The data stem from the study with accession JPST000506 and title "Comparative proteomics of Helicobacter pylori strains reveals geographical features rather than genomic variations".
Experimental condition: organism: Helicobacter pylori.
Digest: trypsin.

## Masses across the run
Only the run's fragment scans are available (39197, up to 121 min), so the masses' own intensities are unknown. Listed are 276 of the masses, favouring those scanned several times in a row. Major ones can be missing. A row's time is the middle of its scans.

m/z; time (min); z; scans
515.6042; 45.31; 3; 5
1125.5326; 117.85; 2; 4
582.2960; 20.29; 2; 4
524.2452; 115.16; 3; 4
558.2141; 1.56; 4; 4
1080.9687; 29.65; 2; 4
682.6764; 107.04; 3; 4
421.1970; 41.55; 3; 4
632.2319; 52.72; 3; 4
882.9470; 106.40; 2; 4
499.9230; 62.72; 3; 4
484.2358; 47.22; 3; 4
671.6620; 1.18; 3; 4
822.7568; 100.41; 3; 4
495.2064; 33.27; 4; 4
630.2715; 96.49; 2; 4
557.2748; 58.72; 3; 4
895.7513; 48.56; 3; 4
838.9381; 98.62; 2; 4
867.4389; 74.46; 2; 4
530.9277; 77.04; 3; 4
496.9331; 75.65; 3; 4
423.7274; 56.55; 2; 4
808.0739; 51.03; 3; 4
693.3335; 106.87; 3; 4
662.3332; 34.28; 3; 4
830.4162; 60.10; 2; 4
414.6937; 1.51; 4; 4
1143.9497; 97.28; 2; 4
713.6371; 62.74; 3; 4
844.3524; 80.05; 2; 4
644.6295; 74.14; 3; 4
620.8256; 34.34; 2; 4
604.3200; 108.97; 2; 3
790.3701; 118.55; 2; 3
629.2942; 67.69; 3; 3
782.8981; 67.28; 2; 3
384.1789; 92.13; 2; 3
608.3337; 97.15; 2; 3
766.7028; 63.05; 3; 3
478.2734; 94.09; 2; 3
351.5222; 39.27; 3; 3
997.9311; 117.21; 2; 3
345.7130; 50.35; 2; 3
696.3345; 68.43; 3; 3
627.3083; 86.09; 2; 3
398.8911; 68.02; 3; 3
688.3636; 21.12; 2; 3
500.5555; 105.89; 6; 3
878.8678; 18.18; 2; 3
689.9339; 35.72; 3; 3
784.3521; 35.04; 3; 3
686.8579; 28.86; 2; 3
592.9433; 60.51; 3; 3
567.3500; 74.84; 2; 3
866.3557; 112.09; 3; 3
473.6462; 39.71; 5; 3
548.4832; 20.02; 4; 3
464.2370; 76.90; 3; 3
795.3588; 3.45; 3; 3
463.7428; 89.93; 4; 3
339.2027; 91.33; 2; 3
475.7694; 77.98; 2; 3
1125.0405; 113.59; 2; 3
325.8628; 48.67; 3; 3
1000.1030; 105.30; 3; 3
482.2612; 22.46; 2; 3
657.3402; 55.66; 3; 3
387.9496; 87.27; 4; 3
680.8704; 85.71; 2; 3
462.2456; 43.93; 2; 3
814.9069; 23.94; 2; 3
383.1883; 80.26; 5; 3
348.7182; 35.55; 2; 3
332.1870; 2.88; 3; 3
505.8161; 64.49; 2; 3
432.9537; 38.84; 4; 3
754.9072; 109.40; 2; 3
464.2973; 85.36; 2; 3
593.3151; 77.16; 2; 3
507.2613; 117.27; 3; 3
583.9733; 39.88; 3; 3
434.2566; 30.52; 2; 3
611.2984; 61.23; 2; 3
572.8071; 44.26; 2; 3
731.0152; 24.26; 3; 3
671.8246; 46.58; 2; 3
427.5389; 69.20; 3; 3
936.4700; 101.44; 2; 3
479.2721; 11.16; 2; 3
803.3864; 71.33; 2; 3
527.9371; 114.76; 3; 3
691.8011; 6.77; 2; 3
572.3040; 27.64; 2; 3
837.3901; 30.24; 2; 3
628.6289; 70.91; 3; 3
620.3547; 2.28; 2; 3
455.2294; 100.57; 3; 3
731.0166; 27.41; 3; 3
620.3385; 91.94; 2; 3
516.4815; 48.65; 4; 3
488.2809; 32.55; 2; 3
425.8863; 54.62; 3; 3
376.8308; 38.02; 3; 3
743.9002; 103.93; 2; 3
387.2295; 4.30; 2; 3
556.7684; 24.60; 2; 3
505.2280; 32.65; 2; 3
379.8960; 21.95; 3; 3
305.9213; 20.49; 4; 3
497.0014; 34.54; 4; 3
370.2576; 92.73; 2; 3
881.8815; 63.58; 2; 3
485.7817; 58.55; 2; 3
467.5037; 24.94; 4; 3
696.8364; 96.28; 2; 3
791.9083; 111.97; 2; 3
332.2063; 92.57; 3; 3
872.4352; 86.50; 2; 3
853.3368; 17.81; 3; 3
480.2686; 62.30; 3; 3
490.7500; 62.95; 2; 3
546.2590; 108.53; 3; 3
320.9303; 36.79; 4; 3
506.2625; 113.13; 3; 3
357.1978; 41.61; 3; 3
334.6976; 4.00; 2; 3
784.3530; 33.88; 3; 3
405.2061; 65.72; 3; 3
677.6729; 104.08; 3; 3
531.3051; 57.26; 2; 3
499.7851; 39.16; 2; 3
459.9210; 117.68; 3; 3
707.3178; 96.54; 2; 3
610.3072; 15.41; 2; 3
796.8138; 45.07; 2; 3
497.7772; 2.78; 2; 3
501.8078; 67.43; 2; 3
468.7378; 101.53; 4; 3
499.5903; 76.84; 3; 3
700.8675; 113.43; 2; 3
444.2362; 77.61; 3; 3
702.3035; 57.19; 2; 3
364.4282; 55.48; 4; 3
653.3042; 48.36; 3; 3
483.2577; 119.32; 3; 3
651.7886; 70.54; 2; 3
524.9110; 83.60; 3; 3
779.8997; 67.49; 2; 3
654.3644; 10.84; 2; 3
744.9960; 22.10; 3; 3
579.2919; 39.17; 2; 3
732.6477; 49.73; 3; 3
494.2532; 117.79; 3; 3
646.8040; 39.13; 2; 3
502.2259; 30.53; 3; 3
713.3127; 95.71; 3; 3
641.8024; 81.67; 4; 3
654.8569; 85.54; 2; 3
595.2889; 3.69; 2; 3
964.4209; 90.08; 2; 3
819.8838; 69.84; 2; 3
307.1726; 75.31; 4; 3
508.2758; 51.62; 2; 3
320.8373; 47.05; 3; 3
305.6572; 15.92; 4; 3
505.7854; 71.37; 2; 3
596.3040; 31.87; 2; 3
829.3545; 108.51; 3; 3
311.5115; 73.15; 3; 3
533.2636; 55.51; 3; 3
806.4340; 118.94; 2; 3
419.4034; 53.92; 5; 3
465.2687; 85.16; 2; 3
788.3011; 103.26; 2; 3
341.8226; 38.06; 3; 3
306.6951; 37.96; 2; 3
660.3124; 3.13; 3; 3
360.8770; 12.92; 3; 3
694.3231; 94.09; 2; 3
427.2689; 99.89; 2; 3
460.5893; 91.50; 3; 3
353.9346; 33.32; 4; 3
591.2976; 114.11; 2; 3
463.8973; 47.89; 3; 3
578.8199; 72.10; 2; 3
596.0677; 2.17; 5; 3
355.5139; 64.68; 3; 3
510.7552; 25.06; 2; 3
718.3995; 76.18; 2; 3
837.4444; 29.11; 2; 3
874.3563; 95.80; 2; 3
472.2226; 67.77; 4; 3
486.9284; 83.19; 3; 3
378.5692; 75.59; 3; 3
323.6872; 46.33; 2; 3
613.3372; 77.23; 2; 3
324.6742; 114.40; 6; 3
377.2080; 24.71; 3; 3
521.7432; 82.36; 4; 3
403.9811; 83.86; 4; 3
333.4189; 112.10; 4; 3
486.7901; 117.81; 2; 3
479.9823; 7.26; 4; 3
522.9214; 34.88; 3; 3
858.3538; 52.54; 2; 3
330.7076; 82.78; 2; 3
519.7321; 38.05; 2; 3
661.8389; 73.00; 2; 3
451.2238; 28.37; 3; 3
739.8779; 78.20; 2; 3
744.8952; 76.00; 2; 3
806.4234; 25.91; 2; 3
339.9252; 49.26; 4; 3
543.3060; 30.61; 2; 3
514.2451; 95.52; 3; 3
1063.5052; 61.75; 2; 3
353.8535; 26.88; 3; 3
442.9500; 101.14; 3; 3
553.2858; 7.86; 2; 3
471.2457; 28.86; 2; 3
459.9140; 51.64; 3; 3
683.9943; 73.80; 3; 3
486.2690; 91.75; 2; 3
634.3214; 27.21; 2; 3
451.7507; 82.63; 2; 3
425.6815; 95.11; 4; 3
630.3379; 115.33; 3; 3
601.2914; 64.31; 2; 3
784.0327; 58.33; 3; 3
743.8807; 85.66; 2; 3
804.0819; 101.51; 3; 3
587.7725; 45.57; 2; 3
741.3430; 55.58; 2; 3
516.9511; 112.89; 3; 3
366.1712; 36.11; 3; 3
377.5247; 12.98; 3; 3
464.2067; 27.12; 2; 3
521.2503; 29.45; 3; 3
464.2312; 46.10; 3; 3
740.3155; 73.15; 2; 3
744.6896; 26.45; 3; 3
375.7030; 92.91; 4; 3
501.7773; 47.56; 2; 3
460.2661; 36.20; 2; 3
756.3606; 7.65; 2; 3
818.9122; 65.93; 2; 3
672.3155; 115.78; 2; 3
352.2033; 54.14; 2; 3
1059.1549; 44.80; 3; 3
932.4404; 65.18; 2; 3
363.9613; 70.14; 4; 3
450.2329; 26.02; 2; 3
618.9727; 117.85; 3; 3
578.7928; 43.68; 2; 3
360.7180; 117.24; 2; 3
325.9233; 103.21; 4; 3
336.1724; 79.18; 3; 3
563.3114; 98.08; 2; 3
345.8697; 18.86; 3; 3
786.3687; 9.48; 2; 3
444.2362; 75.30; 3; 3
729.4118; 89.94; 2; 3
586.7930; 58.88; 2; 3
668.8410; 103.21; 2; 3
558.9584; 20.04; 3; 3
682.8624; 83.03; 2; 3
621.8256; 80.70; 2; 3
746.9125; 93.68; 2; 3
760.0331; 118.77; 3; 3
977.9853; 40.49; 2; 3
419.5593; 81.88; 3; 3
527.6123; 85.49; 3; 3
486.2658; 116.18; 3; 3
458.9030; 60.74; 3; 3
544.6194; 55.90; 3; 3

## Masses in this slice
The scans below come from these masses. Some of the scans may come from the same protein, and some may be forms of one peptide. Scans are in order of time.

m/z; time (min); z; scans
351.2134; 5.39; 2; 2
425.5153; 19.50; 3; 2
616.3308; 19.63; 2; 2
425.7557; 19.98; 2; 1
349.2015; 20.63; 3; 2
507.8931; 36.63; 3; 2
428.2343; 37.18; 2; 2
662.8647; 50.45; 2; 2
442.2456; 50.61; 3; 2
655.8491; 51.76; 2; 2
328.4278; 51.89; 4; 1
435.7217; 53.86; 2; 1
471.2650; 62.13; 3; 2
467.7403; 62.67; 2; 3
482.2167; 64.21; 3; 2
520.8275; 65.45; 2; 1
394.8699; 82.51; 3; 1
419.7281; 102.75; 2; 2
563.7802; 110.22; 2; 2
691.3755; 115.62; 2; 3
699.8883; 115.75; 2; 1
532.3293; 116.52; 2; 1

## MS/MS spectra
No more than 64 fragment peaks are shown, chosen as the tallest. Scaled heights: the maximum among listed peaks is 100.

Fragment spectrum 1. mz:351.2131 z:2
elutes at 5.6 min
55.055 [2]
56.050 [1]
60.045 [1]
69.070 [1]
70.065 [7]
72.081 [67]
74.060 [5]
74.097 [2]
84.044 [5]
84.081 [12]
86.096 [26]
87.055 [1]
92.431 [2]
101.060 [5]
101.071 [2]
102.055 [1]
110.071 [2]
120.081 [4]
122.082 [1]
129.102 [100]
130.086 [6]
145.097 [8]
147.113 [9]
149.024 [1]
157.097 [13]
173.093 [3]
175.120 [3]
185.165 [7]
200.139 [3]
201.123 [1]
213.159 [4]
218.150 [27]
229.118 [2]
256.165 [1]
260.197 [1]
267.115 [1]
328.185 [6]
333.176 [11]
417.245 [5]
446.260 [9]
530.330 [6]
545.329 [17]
Peaks accounted for: 147.113 is y1, 218.150 is y2, 333.176 is y3, 446.260 is y4, 545.329 is y5, 157.097 is b2, 256.165 is b3, 130.086 is y1-NH3, 200.139 is y2-H2O, 201.123 is y2-NH3, 129.102 is a2, 185.165 is int VL-CO, 213.159 is int VL, 229.118 is int LD, 328.185 is int VLD, 72.081 is imm V, 84.081 is imm K-NH3, 86.096 is imm L/I
Peptide: GVVLDAK (0.99)
From: D-2-hydroxyacid dehydrogenase (F7218_01880, A0A7K1NYY7)

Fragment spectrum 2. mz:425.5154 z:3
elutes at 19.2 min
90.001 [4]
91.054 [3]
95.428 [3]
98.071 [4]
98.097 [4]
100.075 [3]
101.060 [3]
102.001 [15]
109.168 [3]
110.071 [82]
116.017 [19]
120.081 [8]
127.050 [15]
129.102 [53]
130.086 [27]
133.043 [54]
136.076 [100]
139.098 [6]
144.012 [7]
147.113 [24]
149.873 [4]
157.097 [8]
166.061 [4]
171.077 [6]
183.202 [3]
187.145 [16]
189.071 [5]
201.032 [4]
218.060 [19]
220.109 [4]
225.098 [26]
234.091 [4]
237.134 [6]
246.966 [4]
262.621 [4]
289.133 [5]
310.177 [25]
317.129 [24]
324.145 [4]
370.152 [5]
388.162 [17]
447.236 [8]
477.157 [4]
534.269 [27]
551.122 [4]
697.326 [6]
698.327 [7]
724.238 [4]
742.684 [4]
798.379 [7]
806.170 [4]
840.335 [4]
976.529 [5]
Peaks accounted for: 147.113 is y1, 310.177 is y2, 447.236 is y3, 534.269 is y4, 697.326 is y5, 798.379 is y6, 218.060 is b2, 317.129 is b3, 477.157 is b4, 129.102 is y1-H2O, 130.086 is y1-NH3, 133.043 is a1, 289.133 is a3, 157.097 is int GV, 225.098 is int SH, 370.152 is int YSH-H2O, 388.162 is int YSH, 110.071 is imm H, 136.076 is imm Y
Peptide: C[+57.0215]GVC[+57.0215]TYSHYK (0.99)
From: Nickel-dependent hydrogenase large subunit (F7218_07490, A0A7K1P1Y1)

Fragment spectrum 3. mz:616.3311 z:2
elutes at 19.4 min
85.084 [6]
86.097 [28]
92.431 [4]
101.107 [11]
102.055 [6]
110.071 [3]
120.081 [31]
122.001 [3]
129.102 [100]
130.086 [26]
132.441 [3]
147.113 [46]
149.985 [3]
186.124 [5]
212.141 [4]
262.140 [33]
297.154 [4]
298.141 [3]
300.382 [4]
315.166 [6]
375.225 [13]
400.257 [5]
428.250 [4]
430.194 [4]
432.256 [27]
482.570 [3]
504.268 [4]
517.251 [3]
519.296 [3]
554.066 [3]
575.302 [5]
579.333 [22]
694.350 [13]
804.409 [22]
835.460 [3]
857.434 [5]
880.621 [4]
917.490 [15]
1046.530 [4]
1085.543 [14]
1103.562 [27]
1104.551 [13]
Peaks accounted for: 147.113 is y1, 262.140 is y2, 375.225 is y3, 504.268 is y4, 575.302 is y5, 804.409 is y7, 917.490 is y8, 1046.530 is y9, 1103.562 is y10, 186.124 is b2, 315.166 is b3, 428.250 is b4, 857.434 is b8, 1085.543 is b10, 129.102 is y1-H2O, 130.086 is y1-NH3, 297.154 is b3-H2O, 298.141 is b3-NH3, 101.107 is a1, 400.257 is a4, 430.194 is int TQAE, 86.097 is imm L/I, 102.055 is imm E
Peptide: KGEITQAELDK (0.99)
From: Zinc protease PqqE (pqqE, O25656)

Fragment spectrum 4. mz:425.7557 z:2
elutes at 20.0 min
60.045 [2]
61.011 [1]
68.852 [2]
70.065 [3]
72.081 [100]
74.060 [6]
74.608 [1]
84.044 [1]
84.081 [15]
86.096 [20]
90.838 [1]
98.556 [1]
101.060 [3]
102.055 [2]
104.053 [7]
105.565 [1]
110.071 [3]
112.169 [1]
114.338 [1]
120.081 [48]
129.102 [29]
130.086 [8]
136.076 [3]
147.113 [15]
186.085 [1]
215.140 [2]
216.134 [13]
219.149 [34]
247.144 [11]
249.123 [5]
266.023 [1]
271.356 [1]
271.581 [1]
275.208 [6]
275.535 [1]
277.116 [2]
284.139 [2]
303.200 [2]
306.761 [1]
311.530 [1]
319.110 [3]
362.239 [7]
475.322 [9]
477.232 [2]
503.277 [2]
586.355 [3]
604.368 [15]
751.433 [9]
Peaks accounted for: 147.113 is y1, 275.208 is y2, 362.239 is y3, 475.322 is y4, 604.368 is y5, 751.433 is y6, 247.144 is b2, 129.102 is y1-H2O, 130.086 is y1-NH3, 586.355 is y5-H2O, 219.149 is a2, 216.134 is int SK, 249.123 is int FE-CO, 277.116 is int FE, 477.232 is int FELS, 60.045 is imm S, 72.081 is imm V, 84.044 is imm E-H2O, 84.081 is imm K-NH3, 86.096 is imm L/I, 102.055 is imm E, 120.081 is imm F
Peptide: VFELSKK (0.99)
From: Zinc protease PqqE (pqqE, O25656)

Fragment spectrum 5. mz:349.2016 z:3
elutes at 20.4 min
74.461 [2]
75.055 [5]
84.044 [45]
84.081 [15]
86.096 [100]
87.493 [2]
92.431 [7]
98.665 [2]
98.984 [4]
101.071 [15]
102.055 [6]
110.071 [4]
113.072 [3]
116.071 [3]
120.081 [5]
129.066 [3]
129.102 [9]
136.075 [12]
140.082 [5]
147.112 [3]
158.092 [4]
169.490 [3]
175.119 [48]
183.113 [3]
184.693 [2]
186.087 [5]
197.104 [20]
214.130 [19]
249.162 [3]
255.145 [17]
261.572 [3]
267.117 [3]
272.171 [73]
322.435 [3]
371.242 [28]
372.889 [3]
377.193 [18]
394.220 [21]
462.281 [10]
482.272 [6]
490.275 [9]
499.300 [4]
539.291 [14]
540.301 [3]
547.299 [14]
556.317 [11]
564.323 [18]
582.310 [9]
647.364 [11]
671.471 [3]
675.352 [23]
Peaks accounted for: 175.119 is y1, 272.171 is y2, 371.242 is y3, 499.300 is y4, 556.317 is y5, 214.130 is b2, 377.193 is b3, 490.275 is b4, 547.299 is b5, 675.352 is b6, 158.092 is y1-NH3, 255.145 is y2-NH3, 482.272 is y4-NH3, 539.291 is y5-NH3, 197.104 is b2-NH3, 462.281 is a4, 647.364 is a6, 186.087 is int GQ, 84.044 is imm Q-NH3, 86.096 is imm L/I, 101.071 is imm Q, 136.075 is imm Y
Peptide: GRYIGQVPR (0.99)
From: Nickel-dependent hydrogenase large subunit (F7218_07490, A0A7K1P1Y1)

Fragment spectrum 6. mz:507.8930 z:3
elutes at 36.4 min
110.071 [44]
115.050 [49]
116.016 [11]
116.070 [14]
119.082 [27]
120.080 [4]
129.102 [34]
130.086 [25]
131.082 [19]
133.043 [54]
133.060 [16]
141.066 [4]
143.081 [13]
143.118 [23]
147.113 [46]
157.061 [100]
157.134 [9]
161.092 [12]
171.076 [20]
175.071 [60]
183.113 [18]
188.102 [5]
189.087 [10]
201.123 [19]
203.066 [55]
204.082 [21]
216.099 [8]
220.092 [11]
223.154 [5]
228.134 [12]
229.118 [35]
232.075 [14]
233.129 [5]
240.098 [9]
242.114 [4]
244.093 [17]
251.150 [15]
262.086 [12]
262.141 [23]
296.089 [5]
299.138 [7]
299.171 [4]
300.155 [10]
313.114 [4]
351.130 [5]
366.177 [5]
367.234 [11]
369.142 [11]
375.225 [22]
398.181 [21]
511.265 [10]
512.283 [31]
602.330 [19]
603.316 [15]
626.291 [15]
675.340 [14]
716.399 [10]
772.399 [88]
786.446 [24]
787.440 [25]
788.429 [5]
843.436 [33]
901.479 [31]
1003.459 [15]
Peaks accounted for: 147.113 is y1, 262.141 is y2, 375.225 is y3, 512.283 is y4, 675.340 is y5, 772.399 is y6, 843.436 is y7, 1003.459 is y8, 203.066 is b2, 129.102 is y1-H2O, 130.086 is y1-NH3, 313.114 is b3-H2O, 175.071 is a2, 366.177 is int HID, 398.181 is int PYH, 511.265 is int PYHI, 626.291 is int PYHID, 110.071 is imm H, 133.043 is imm C(cam)
Peptide: SDQSTC[+57.0215]APYHIDK (0.99)
From: a variant or close relative of Nickel-dependent hydrogenase large subunit (F7218_07490, A0A7K1P1Y1)

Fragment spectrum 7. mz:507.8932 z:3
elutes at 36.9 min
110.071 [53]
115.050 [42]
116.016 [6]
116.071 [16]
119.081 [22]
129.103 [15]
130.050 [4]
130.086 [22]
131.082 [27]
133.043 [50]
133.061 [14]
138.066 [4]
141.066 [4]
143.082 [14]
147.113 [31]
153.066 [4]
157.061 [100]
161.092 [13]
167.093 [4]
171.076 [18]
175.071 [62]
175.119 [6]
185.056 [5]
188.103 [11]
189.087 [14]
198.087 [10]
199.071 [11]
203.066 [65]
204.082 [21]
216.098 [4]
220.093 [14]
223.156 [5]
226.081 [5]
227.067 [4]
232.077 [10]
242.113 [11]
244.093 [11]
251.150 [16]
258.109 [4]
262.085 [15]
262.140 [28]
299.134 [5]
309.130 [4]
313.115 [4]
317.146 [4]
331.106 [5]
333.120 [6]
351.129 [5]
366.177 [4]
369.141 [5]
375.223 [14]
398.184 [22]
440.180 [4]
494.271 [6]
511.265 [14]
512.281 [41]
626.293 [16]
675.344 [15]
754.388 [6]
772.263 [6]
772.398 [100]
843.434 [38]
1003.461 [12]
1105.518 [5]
The same precursor as scan 6. Shared peaks include scan 6's y1, y2, y3, y4, y5, y6, y7 and y8.
Peaks accounted for: 147.113 is y1, 262.140 is y2, 375.223 is y3, 512.281 is y4, 675.344 is y5, 772.398 is y6, 843.434 is y7, 1003.461 is y8, 203.066 is b2, 129.103 is y1-H2O, 130.086 is y1-NH3, 494.271 is y4-H2O, 754.388 is y6-H2O, 185.056 is b2-H2O, 313.115 is b3-H2O, 175.071 is a2, 161.092 is int ST-CO, 171.076 is int ST-H2O, 188.103 is int QS-CO, 189.087 is int ST, 198.087 is int QS-H2O, 204.082 is int C[+57.0215]A-CO, 216.098 is int QS, 223.156 is int HI-CO, 232.077 is int C[+57.0215]A, 244.093 is int DQ, 251.150 is int HI, 262.085 is int TC[+57.0215], 299.134 is int QST-H2O, 317.146 is int QST, 333.120 is int TC[+57.0215]A, 366.177 is int HID, 398.184 is int PYH, 511.265 is int PYHI, 626.293 is int PYHID, 110.071 is imm H, 133.043 is imm C(cam)
Peptide: SDQSTC[+57.0215]APYHIDK (0.99)
From: a variant or close relative of Nickel-dependent hydrogenase large subunit (F7218_07490, A0A7K1P1Y1)

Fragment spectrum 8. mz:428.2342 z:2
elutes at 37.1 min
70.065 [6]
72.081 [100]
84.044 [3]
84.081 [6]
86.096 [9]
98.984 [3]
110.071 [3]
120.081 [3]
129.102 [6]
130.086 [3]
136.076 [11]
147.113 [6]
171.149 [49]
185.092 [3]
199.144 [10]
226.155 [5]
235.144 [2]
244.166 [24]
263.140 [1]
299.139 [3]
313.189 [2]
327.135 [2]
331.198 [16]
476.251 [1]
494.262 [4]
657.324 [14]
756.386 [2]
Peaks accounted for: 147.113 is y1, 244.166 is y2, 331.198 is y3, 494.262 is y4, 657.324 is y5, 756.386 is y6, 199.144 is b2, 129.102 is y1-H2O, 130.086 is y1-NH3, 226.155 is y2-H2O, 313.189 is y3-H2O, 476.251 is y4-H2O, 171.149 is a2, 185.092 is int SP, 235.144 is int VY-CO, 263.140 is int VY, 299.139 is int YY-CO, 327.135 is int YY, 70.065 is imm P, 72.081 is imm V, 84.081 is imm K-NH3, 136.076 is imm Y
Peptide: VVYYSPK (0.99)
From: D-2-hydroxyacid dehydrogenase (F7218_01880, A0A7K1NYY7)

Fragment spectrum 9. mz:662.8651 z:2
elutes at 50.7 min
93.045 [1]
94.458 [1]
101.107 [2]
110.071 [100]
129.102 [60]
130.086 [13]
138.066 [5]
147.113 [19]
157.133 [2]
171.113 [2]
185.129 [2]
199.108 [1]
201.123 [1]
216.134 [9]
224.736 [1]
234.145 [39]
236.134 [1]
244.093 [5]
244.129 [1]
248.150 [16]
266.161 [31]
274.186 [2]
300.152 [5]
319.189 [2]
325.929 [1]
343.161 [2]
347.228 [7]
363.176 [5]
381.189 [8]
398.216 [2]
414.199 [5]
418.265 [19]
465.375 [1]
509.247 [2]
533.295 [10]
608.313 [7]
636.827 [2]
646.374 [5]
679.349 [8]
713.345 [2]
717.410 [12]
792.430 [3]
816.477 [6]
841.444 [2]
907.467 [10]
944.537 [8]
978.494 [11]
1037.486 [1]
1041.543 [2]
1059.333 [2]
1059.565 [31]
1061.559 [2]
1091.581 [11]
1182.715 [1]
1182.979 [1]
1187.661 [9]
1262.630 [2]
Peaks accounted for: 147.113 is y1, 234.145 is y2, 347.228 is y3, 418.265 is y4, 533.295 is y5, 646.374 is y6, 717.410 is y7, 816.477 is y8, 944.537 is y9, 1059.565 is y10, 1187.661 is y11, 266.161 is b2, 381.189 is b3, 509.247 is b4, 608.313 is b5, 679.349 is b6, 792.430 is b7, 907.467 is b8, 978.494 is b9, 1091.581 is b10, 129.102 is y1-H2O, 130.086 is y1-NH3, 216.134 is y2-H2O, 1041.543 is y10-H2O, 248.150 is b2-H2O, 363.176 is b3-H2O, 157.133 is int AL-CO, 171.113 is int VA, 185.129 is int AL, 201.123 is int LS, 244.093 is int DQ, 244.129 is int KD, 300.152 is int ALD, 343.161 is int DQV, 414.199 is int DQVA, 101.107 is imm K, 110.071 is imm H
Peptide: HKDQVALDALSK (0.99)
From: a variant or close relative of Zinc protease PqqE (pqqE, O25656)

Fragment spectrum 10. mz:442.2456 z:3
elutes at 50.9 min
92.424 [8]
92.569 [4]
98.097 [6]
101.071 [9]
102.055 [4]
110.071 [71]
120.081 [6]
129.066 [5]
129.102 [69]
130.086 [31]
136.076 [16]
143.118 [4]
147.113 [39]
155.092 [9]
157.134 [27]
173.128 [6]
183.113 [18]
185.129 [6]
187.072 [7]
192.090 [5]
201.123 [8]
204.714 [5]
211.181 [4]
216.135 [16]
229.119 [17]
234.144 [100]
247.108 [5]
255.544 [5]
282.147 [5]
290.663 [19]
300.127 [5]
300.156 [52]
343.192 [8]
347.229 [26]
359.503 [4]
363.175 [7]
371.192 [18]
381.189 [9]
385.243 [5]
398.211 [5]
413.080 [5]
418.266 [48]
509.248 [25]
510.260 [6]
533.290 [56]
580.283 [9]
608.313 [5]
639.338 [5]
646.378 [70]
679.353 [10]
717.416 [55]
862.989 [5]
The same neutral mass as scan 9, at another charge and at about the same time. Shared peaks include that scan's b6, y1, y2, y3, y4, y5, y6 and y7.
Peaks accounted for: 147.113 is y1, 234.144 is y2, 347.229 is y3, 418.266 is y4, 533.290 is y5, 646.378 is y6, 717.416 is y7, 381.189 is b3, 509.248 is b4, 608.313 is b5, 679.353 is b6, 129.102 is y1-H2O, 130.086 is y1-NH3, 216.135 is y2-H2O, 201.123 is y4-NH3 2+, 363.175 is b3-H2O, 157.134 is int AL-CO, 185.129 is int AL, 187.072 is int DA, 229.119 is int LD, 300.156 is int ALD, 371.192 is int ALDA, 101.071 is imm Q, 110.071 is imm H
Peptide: HKDQVALDALSK (0.99)
From: a variant or close relative of Zinc protease PqqE (pqqE, O25656)

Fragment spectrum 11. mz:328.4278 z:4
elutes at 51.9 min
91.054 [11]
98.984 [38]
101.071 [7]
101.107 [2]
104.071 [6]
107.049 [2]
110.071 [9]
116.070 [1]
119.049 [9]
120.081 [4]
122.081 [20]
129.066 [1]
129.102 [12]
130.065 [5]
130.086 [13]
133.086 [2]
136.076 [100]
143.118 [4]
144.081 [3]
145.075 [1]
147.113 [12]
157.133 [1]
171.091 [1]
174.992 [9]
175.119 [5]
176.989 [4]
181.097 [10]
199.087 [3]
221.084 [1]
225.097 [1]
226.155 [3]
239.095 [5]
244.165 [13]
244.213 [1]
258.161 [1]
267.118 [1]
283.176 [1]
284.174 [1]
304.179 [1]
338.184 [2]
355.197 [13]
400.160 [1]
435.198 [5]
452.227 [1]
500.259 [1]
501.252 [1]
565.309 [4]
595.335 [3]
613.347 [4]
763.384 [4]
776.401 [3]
Peaks accounted for: 147.113 is y1, 244.165 is y2, 500.259 is b4, 613.347 is b5, 776.401 is b6, 129.102 is y1-H2O, 130.086 is y1-NH3, 226.155 is y2-H2O, 355.197 is y3-NH3, 258.161 is b2-H2O, 595.335 is b5-H2O, 101.107 is a1, 225.097 is int HS, 338.184 is int HSL, 101.071 is imm Q, 110.071 is imm H, 120.081 is imm F, 136.076 is imm Y
Peptide: KFHSLYYQPK (0.99)
From: Zinc protease PqqE (pqqE, O25656)

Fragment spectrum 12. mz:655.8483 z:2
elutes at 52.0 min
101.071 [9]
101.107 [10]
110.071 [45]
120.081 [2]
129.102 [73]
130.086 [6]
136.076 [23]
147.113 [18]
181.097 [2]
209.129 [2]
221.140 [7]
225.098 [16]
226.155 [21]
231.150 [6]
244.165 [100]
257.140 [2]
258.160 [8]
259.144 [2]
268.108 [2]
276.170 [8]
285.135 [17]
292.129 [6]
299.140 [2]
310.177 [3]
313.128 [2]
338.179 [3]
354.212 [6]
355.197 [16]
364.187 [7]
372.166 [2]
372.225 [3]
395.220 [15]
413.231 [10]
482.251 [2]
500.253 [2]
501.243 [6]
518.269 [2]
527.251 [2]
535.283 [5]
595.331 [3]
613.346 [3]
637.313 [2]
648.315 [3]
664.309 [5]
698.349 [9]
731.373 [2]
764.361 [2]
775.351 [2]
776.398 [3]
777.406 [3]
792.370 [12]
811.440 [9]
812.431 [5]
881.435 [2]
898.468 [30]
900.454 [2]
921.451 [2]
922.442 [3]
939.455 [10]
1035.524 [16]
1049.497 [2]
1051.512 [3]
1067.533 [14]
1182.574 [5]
Same neutral mass as scan 11, at another charge and at about the same time. Recurring here: scan 11's b4, b5, b6, y1 and y2.
Peaks accounted for: 147.113 is y1, 244.165 is y2, 372.225 is y3, 535.283 is y4, 698.349 is y5, 811.440 is y6, 898.468 is y7, 1035.524 is y8, 518.269 is y8 2+, 1182.574 is y9, 276.170 is b2, 413.231 is b3, 500.253 is b4, 613.346 is b5, 776.398 is b6, 939.455 is b7, 1067.533 is b8, 129.102 is y1-H2O, 130.086 is y1-NH3, 226.155 is y2-H2O, 354.212 is y3-H2O, 355.197 is y3-NH3, 881.435 is y7-NH3, 258.160 is b2-H2O, 259.144 is b2-NH3, 395.220 is b3-H2O, 482.251 is b4-H2O, 595.331 is b5-H2O, 921.451 is b7-H2O, 922.442 is b7-NH3, 101.107 is a1, 225.098 is int HS, 257.140 is int FH-CO, 285.135 is int FH, 292.129 is int YQ, 364.187 is int SLY, 372.166 is int FHS, 501.243 is int HSLY, 527.251 is int SLYY, 101.071 is imm Q, 110.071 is imm H, 120.081 is imm F, 136.076 is imm Y
Peptide: KFHSLYYQPK (0.99)
From: Zinc protease PqqE (pqqE, O25656)

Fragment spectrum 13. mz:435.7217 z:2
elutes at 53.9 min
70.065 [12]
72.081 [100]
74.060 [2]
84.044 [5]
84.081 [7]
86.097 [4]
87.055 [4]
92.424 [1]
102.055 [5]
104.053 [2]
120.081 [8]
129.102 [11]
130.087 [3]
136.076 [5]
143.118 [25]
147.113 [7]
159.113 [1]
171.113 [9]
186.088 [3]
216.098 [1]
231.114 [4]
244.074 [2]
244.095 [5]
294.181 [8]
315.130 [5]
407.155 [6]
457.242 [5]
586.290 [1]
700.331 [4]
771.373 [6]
Peaks accounted for: 147.113 is y1, 294.181 is y2, 457.242 is y3, 586.290 is y4, 700.331 is y5, 771.373 is y6, 171.113 is b2, 129.102 is y1-H2O, 130.087 is y1-NH3, 143.118 is a2, 186.088 is int AN, 216.098 is int NE-CO, 244.095 is int NE, 315.130 is int ANE, 407.155 is int NEY, 72.081 is imm V, 84.044 is imm E-H2O, 84.081 is imm K-NH3, 87.055 is imm N, 102.055 is imm E, 120.081 is imm F, 136.076 is imm Y
Peptide: VANEYFK (0.99)
From: Zinc protease PqqE (pqqE, O25656)

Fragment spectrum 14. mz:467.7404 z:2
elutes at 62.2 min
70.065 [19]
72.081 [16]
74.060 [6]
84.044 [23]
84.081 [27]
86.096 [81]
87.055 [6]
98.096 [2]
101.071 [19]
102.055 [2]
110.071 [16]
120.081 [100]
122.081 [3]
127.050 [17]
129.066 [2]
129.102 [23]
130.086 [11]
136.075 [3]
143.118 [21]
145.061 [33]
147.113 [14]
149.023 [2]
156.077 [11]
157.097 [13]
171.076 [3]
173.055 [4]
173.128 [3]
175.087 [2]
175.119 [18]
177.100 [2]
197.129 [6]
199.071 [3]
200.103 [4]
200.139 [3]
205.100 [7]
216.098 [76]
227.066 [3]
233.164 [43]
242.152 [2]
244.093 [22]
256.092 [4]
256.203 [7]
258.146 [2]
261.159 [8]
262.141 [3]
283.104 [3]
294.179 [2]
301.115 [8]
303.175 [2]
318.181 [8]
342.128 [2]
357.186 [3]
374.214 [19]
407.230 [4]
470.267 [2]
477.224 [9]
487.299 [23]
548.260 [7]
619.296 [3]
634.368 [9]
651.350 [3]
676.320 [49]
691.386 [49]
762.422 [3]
Peaks accounted for: 175.119 is y1, 303.175 is y2, 374.214 is y3, 487.299 is y4, 634.368 is y5, 691.386 is y6, 762.422 is y7, 173.055 is b1, 244.093 is b2, 301.115 is b3, 357.186 is y3-NH3, 470.267 is y4-NH3, 283.104 is b3-H2O, 145.061 is a1, 216.098 is a2, 129.066 is int AG, 200.103 is int AQ, 233.164 is int FI-CO, 261.159 is int FI, 318.181 is int GFI, 84.044 is imm Q-NH3, 86.096 is imm L/I, 101.071 is imm Q, 120.081 is imm F
Peptide: [+57.0215]-DAGFIAQR (0.60); alternatively D[+57.0215]AGFIAQR (0.30)
Too few site-determining ions to place the modification firmly.
From: Nickel-dependent hydrogenase large subunit (F7218_07490, A0A7K1P1Y1)

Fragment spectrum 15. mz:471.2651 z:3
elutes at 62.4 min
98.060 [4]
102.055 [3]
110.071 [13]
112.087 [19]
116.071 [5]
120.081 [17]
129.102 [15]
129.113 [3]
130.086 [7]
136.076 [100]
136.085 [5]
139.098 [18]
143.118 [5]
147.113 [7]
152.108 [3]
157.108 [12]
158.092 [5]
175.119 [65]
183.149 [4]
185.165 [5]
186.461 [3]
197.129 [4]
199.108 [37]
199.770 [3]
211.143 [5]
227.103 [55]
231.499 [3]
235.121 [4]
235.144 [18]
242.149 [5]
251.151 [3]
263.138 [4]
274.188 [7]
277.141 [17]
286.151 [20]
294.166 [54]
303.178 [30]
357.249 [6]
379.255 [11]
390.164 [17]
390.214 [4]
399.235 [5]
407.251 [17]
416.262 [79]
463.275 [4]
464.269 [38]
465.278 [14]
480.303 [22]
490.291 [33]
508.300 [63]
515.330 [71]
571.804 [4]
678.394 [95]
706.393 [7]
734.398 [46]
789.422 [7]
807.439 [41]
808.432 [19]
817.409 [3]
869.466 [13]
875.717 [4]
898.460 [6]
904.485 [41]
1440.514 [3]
Peaks accounted for: 175.119 is y1, 303.178 is y2, 416.262 is y3, 515.330 is y4, 678.394 is y5, 807.439 is y6, 904.485 is y7, 294.166 is b2, 407.251 is b3, 508.300 is b4, 734.398 is b6, 157.108 is y1-H2O, 158.092 is y1-NH3, 286.151 is y2-NH3, 399.235 is y3-NH3, 789.422 is y6-H2O, 277.141 is b2-NH3, 490.291 is b4-H2O, 129.113 is a1, 379.255 is a3, 480.303 is a4, 706.393 is prec 2+, 199.108 is int TP, 227.103 is int PE, 235.144 is int YV-CO, 242.149 is int IQ, 251.151 is int HL, 263.138 is int YV, 390.164 is int PEY, 102.055 is imm E, 110.071 is imm H, 112.087 is imm R-NH3, 136.076 is imm Y
Peptide: RHLTPEYVIQR (0.50); alternatively RHITPEYVIQR (0.50)
I/L variants: identical fragment masses.
From: Lipoprotein (HG562_02740, A0AAE7TS54)

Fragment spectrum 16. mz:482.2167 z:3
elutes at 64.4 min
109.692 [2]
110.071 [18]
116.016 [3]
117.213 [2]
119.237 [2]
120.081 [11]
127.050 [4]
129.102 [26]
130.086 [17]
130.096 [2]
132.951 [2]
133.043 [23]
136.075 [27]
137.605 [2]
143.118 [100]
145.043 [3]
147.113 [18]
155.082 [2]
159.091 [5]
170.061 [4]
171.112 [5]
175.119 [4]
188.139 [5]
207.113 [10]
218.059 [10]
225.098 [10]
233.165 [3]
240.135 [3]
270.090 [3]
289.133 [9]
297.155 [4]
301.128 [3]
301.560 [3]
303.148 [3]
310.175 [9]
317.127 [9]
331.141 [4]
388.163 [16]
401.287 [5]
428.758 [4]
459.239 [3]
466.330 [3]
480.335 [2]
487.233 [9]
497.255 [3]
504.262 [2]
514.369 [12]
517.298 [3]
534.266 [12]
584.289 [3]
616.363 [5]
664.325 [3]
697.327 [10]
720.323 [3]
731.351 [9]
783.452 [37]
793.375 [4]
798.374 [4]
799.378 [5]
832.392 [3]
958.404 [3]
Relative to scan 2, this peptide measures about 170.10 Da heavier. The peaks in common include that scan's y1, y2, y4, y5 and y6. Moved by the same mass: scan 2's b2 to 388.163 (b3 here), b3 to 487.233 (b4 here).
Peaks accounted for: 147.113 is y1, 310.175 is y2, 534.266 is y4, 697.327 is y5, 798.374 is y6, 958.404 is y7, 171.112 is b1, 331.141 is b2, 388.163 is b3, 487.233 is b4, 129.102 is y1-H2O, 130.086 is y1-NH3, 143.118 is a1, 303.148 is a2, 459.239 is a4, 218.059 is int C[+57.0215]G, 225.098 is int SH, 301.128 is int HY, 317.127 is int C[+57.0215]GV, 110.071 is imm H, 133.043 is imm C(cam), 136.075 is imm Y
Peptide: [+57.0215]-IC[+57.0215]GVC[+57.0215]TYSHYK (0.90)
From: Nickel-dependent hydrogenase large subunit (F7218_07490, A0A7K1P1Y1)

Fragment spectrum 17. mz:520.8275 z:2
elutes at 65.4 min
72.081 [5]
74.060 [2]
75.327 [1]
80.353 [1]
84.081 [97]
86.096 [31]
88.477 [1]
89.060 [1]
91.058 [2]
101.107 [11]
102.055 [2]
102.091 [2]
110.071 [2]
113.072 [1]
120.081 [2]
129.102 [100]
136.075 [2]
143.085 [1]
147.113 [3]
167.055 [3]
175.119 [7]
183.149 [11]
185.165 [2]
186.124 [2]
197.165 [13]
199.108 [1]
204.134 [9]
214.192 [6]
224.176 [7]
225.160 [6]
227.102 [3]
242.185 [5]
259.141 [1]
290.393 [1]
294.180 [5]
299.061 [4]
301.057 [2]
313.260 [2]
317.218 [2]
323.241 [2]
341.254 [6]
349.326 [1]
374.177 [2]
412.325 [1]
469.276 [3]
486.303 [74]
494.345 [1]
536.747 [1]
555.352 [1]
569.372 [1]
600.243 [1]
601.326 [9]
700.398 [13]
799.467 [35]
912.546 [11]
Peaks accounted for: 175.119 is y1, 486.303 is y4, 601.326 is y5, 700.398 is y6, 799.467 is y7, 912.546 is y8, 242.185 is b2, 341.254 is b3, 555.352 is b5, 259.141 is y2-NH3, 469.276 is y4-NH3, 224.176 is b2-H2O, 225.160 is b2-NH3, 323.241 is b3-H2O, 101.107 is a1, 214.192 is a2, 313.260 is a3, 72.081 is imm V, 74.060 is imm T, 84.081 is imm K-NH3, 86.096 is imm L/I
Peptide: KIVVDPITR (0.99)
From: Nickel-dependent hydrogenase large subunit (F7218_07490, A0A7K1P1Y1)

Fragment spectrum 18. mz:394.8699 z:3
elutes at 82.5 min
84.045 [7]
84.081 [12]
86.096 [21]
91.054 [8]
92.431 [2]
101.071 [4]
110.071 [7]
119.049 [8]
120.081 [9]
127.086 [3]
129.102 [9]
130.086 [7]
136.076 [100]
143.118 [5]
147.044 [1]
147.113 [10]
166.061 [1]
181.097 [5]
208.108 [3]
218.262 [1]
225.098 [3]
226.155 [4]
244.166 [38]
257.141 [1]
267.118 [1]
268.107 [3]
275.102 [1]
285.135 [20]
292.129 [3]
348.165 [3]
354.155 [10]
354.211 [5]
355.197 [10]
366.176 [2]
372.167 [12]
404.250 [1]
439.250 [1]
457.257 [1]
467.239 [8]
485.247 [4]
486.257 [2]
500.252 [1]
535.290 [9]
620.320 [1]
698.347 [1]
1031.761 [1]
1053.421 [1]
Relative to scan 12, this peptide measures about 128.09 Da lighter. The peaks in common include scan 12's y1, y2, y4 and y5. Shifted by that mass: that scan's b3 to 285.135 (b2 here), b4 to 372.167 (b3 here), b5 to 485.247 (b4 here).
Peaks accounted for: 147.113 is y1, 244.166 is y2, 535.290 is y4, 698.347 is y5, 285.135 is b2, 372.167 is b3, 485.247 is b4, 129.102 is y1-H2O, 130.086 is y1-NH3, 226.155 is y2-H2O, 354.211 is y3-H2O, 355.197 is y3-NH3, 354.155 is b3-H2O, 467.239 is b4-H2O, 257.141 is a2, 457.257 is a4, 225.098 is int HS, 292.129 is int YQ, 84.045 is imm Q-NH3, 84.081 is imm K-NH3, 86.096 is imm L/I, 101.071 is imm Q, 110.071 is imm H, 120.081 is imm F, 136.076 is imm Y
Peptide: FHSLYYQPK (0.99)
From: Zinc protease PqqE (pqqE, O25656)

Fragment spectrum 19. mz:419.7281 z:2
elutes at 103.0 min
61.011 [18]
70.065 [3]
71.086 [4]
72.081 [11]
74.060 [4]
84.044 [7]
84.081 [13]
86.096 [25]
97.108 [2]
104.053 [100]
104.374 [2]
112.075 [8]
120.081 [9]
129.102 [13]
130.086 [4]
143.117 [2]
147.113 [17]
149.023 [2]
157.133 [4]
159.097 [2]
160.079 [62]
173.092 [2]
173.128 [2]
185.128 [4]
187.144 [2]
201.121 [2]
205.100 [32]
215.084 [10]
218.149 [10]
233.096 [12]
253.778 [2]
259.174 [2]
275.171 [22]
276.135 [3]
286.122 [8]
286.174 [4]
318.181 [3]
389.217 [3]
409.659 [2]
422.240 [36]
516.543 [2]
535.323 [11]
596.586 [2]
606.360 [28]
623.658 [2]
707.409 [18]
Peaks accounted for: 147.113 is y1, 218.149 is y2, 275.171 is y3, 422.240 is y4, 535.323 is y5, 606.360 is y6, 707.409 is y7, 233.096 is b2, 129.102 is y1-H2O, 130.086 is y1-NH3, 201.121 is y2-NH3, 215.084 is b2-H2O, 286.122 is b3-H2O, 205.100 is a2, 276.135 is a3, 157.133 is int AI-CO, 173.092 is int TA, 185.128 is int AI, 286.174 is int TAI, 318.181 is int IFG, 389.217 is int AIFG, 74.060 is imm T, 84.081 is imm K-NH3, 86.096 is imm L/I, 104.053 is imm M, 120.081 is imm F
Peptide: MTAIFGAK (0.99)
From: Nickel-dependent hydrogenase large subunit (F7218_07490, A0A7K1P1Y1)

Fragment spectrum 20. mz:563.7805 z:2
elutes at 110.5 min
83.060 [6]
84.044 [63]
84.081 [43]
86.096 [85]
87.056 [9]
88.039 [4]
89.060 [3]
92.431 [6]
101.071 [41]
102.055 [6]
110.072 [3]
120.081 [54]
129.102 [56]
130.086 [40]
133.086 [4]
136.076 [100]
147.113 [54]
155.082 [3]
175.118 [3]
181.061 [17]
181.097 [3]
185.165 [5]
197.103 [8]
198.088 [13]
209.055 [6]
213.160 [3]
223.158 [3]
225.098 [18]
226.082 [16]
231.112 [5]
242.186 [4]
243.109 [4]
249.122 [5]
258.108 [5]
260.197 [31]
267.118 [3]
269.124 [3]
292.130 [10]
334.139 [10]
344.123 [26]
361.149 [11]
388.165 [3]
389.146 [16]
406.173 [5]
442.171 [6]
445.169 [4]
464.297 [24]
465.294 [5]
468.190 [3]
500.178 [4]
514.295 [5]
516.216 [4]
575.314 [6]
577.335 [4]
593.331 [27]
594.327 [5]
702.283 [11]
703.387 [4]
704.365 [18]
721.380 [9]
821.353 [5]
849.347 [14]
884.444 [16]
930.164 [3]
Peaks accounted for: 147.113 is y1, 260.197 is y2, 593.331 is y5, 721.380 is y6, 884.444 is y7, 243.109 is b2, 406.173 is b3, 129.102 is y1-H2O, 130.086 is y1-NH3, 242.186 is y2-H2O, 575.314 is y5-H2O, 703.387 is y6-H2O, 704.365 is y6-NH3, 225.098 is b2-H2O, 226.082 is b2-NH3, 388.165 is b3-H2O, 389.146 is b3-NH3, 516.216 is b4-H2O, 702.283 is b6-H2O, 849.347 is b7-H2O, 101.071 is a1, 258.108 is int QE, 292.130 is int YQ, 334.139 is int EGF, 84.044 is imm E-H2O, 84.081 is imm K-NH3, 86.096 is imm L/I, 87.056 is imm N, 102.055 is imm E, 120.081 is imm F, 136.076 is imm Y
Peptide: QNYQEGFLK (0.99)
From: Uncharacterized protein (C2842_00795, A0AAC8SAH8)

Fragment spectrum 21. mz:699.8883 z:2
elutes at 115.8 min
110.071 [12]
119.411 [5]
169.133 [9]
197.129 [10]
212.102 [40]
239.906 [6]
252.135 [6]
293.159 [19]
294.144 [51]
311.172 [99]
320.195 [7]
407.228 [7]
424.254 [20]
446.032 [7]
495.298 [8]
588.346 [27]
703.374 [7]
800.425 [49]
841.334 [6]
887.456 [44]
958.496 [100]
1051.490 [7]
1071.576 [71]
Peaks accounted for: 588.346 is y6, 703.374 is y7, 800.425 is y8, 887.456 is y9, 958.496 is y10, 1071.576 is y11, 212.102 is b2
Peptide: NPIIASPDVGGVTR selected as M+3 (0.99)
From: Ribose-phosphate pyrophosphokinase (prs, Q9ZLA1)

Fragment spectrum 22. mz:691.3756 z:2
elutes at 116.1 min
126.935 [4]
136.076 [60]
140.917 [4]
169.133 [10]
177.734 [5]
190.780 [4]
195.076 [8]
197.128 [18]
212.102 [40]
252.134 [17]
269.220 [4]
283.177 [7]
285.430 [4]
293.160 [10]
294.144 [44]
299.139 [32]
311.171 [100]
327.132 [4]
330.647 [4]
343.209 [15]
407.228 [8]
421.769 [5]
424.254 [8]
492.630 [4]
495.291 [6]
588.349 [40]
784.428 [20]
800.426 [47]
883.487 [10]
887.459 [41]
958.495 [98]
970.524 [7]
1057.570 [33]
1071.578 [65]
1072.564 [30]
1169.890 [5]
Peaks accounted for: 588.349 is y6, 800.426 is y8, 887.459 is y9, 958.495 is y10, 1071.578 is y11, 212.102 is b2, 311.171 is b3, 424.254 is b4, 495.291 is b5, 195.076 is b2-NH3, 293.160 is b3-H2O, 294.144 is b3-NH3, 407.228 is b4-NH3, 283.177 is a3, 169.133 is int PV-CO, 197.128 is int PV
Peptide: NPVIASPDVGGVTR (0.90)
From: a variant or close relative of Ribose-phosphate pyrophosphokinase (prs, Q9ZLA1)

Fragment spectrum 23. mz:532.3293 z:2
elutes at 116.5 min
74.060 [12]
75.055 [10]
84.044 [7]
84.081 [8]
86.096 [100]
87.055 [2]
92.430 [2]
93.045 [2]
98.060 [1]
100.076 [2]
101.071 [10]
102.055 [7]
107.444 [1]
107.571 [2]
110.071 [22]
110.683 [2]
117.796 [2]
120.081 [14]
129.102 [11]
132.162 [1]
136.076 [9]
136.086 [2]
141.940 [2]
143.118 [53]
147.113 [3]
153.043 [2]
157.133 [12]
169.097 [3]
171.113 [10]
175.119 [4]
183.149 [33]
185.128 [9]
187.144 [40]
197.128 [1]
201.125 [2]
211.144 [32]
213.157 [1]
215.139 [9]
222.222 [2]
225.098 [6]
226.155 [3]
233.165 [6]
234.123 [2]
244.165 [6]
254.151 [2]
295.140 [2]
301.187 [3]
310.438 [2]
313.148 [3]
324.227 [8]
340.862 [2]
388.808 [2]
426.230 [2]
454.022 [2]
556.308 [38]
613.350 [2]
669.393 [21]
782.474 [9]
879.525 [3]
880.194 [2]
Peaks accounted for: 147.113 is y1, 244.165 is y2, 556.308 is y5, 669.393 is y6, 782.474 is y7, 879.525 is y8, 185.128 is b2, 129.102 is y1-H2O, 226.155 is y2-H2O, 157.133 is a2, 295.140 is int PTN-H2O, 313.148 is int PTN, 324.227 is int PLL, 74.060 is imm T, 84.081 is imm K-NH3, 86.096 is imm L/I, 87.055 is imm N
Peptide: IAPLLPTNPK (0.99)
From: Uncharacterized protein (C2842_00795, A0AAC8SAH8)

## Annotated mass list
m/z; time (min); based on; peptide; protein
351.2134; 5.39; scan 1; GVVLDAK; D-2-hydroxyacid dehydrogenase (A0A7K1NYY7)
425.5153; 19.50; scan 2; C[+57.0215]GVC[+57.0215]TYSHYK; Nickel-dependent hydrogenase large subunit (A0A7K1P1Y1)
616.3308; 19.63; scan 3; KGEITQAELDK; pqqE
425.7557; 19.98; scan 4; VFELSKK; pqqE
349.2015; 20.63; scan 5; GRYIGQVPR; Nickel-dependent hydrogenase large subunit (A0A7K1P1Y1)
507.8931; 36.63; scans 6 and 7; SDQSTC[+57.0215]APYHIDK; a variant or close relative of Nickel-dependent hydrogenase large subunit (A0A7K1P1Y1)
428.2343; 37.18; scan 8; VVYYSPK; D-2-hydroxyacid dehydrogenase (A0A7K1NYY7)
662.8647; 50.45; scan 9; HKDQVALDALSK; a variant or close relative of pqqE
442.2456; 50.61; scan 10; HKDQVALDALSK; a variant or close relative of pqqE
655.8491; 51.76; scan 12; KFHSLYYQPK; pqqE
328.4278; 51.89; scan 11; KFHSLYYQPK; pqqE
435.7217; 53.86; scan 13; VANEYFK; pqqE
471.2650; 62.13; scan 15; RHLTPEYVIQR (I or L uncertain); Lipoprotein (A0AAE7TS54)
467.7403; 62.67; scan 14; [+57.0215]-DAGFIAQR (site uncertain); Nickel-dependent hydrogenase large subunit (A0A7K1P1Y1)
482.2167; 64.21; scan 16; [+57.0215]-IC[+57.0215]GVC[+57.0215]TYSHYK; Nickel-dependent hydrogenase large subunit (A0A7K1P1Y1)
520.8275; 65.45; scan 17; KIVVDPITR; Nickel-dependent hydrogenase large subunit (A0A7K1P1Y1)
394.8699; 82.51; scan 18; FHSLYYQPK; pqqE
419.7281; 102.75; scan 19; MTAIFGAK; Nickel-dependent hydrogenase large subunit (A0A7K1P1Y1)
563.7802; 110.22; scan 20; QNYQEGFLK; Uncharacterized protein (A0AAC8SAH8)
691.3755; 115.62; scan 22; NPVIASPDVGGVTR; a variant or close relative of prs
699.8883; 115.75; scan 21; NPIIASPDVGGVTR selected as M+3; prs
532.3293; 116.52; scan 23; IAPLLPTNPK; Uncharacterized protein (A0AAC8SAH8)

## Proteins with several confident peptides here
- Scans 1 and 8: 2 peptides of D-2-hydroxyacid dehydrogenase (F7218_01880, A0A7K1NYY7). These scans cover residues 7-13 and 176-182 of its 314 residues.
- Scans 2, 5, 6, 7, 14, 16, 17 and 19: 7 peptides of Nickel-dependent hydrogenase large subunit (F7218_07490, A0A7K1P1Y1) or of its close relatives.
- Scans 3, 4, 9, 10, 11, 12, 13 and 18: 6 peptides of Zinc protease PqqE (pqqE, O25656) or of its close relatives.
- Scans 20 and 23: 2 peptides of Uncharacterized protein (C2842_00795, A0AAC8SAH8). These scans cover residues 72-80 and 118-127 of its 194 residues.
- Scans 21 and 22: 2 peptides of Ribose-phosphate pyrophosphokinase (prs, Q9ZLA1) or of its close relatives.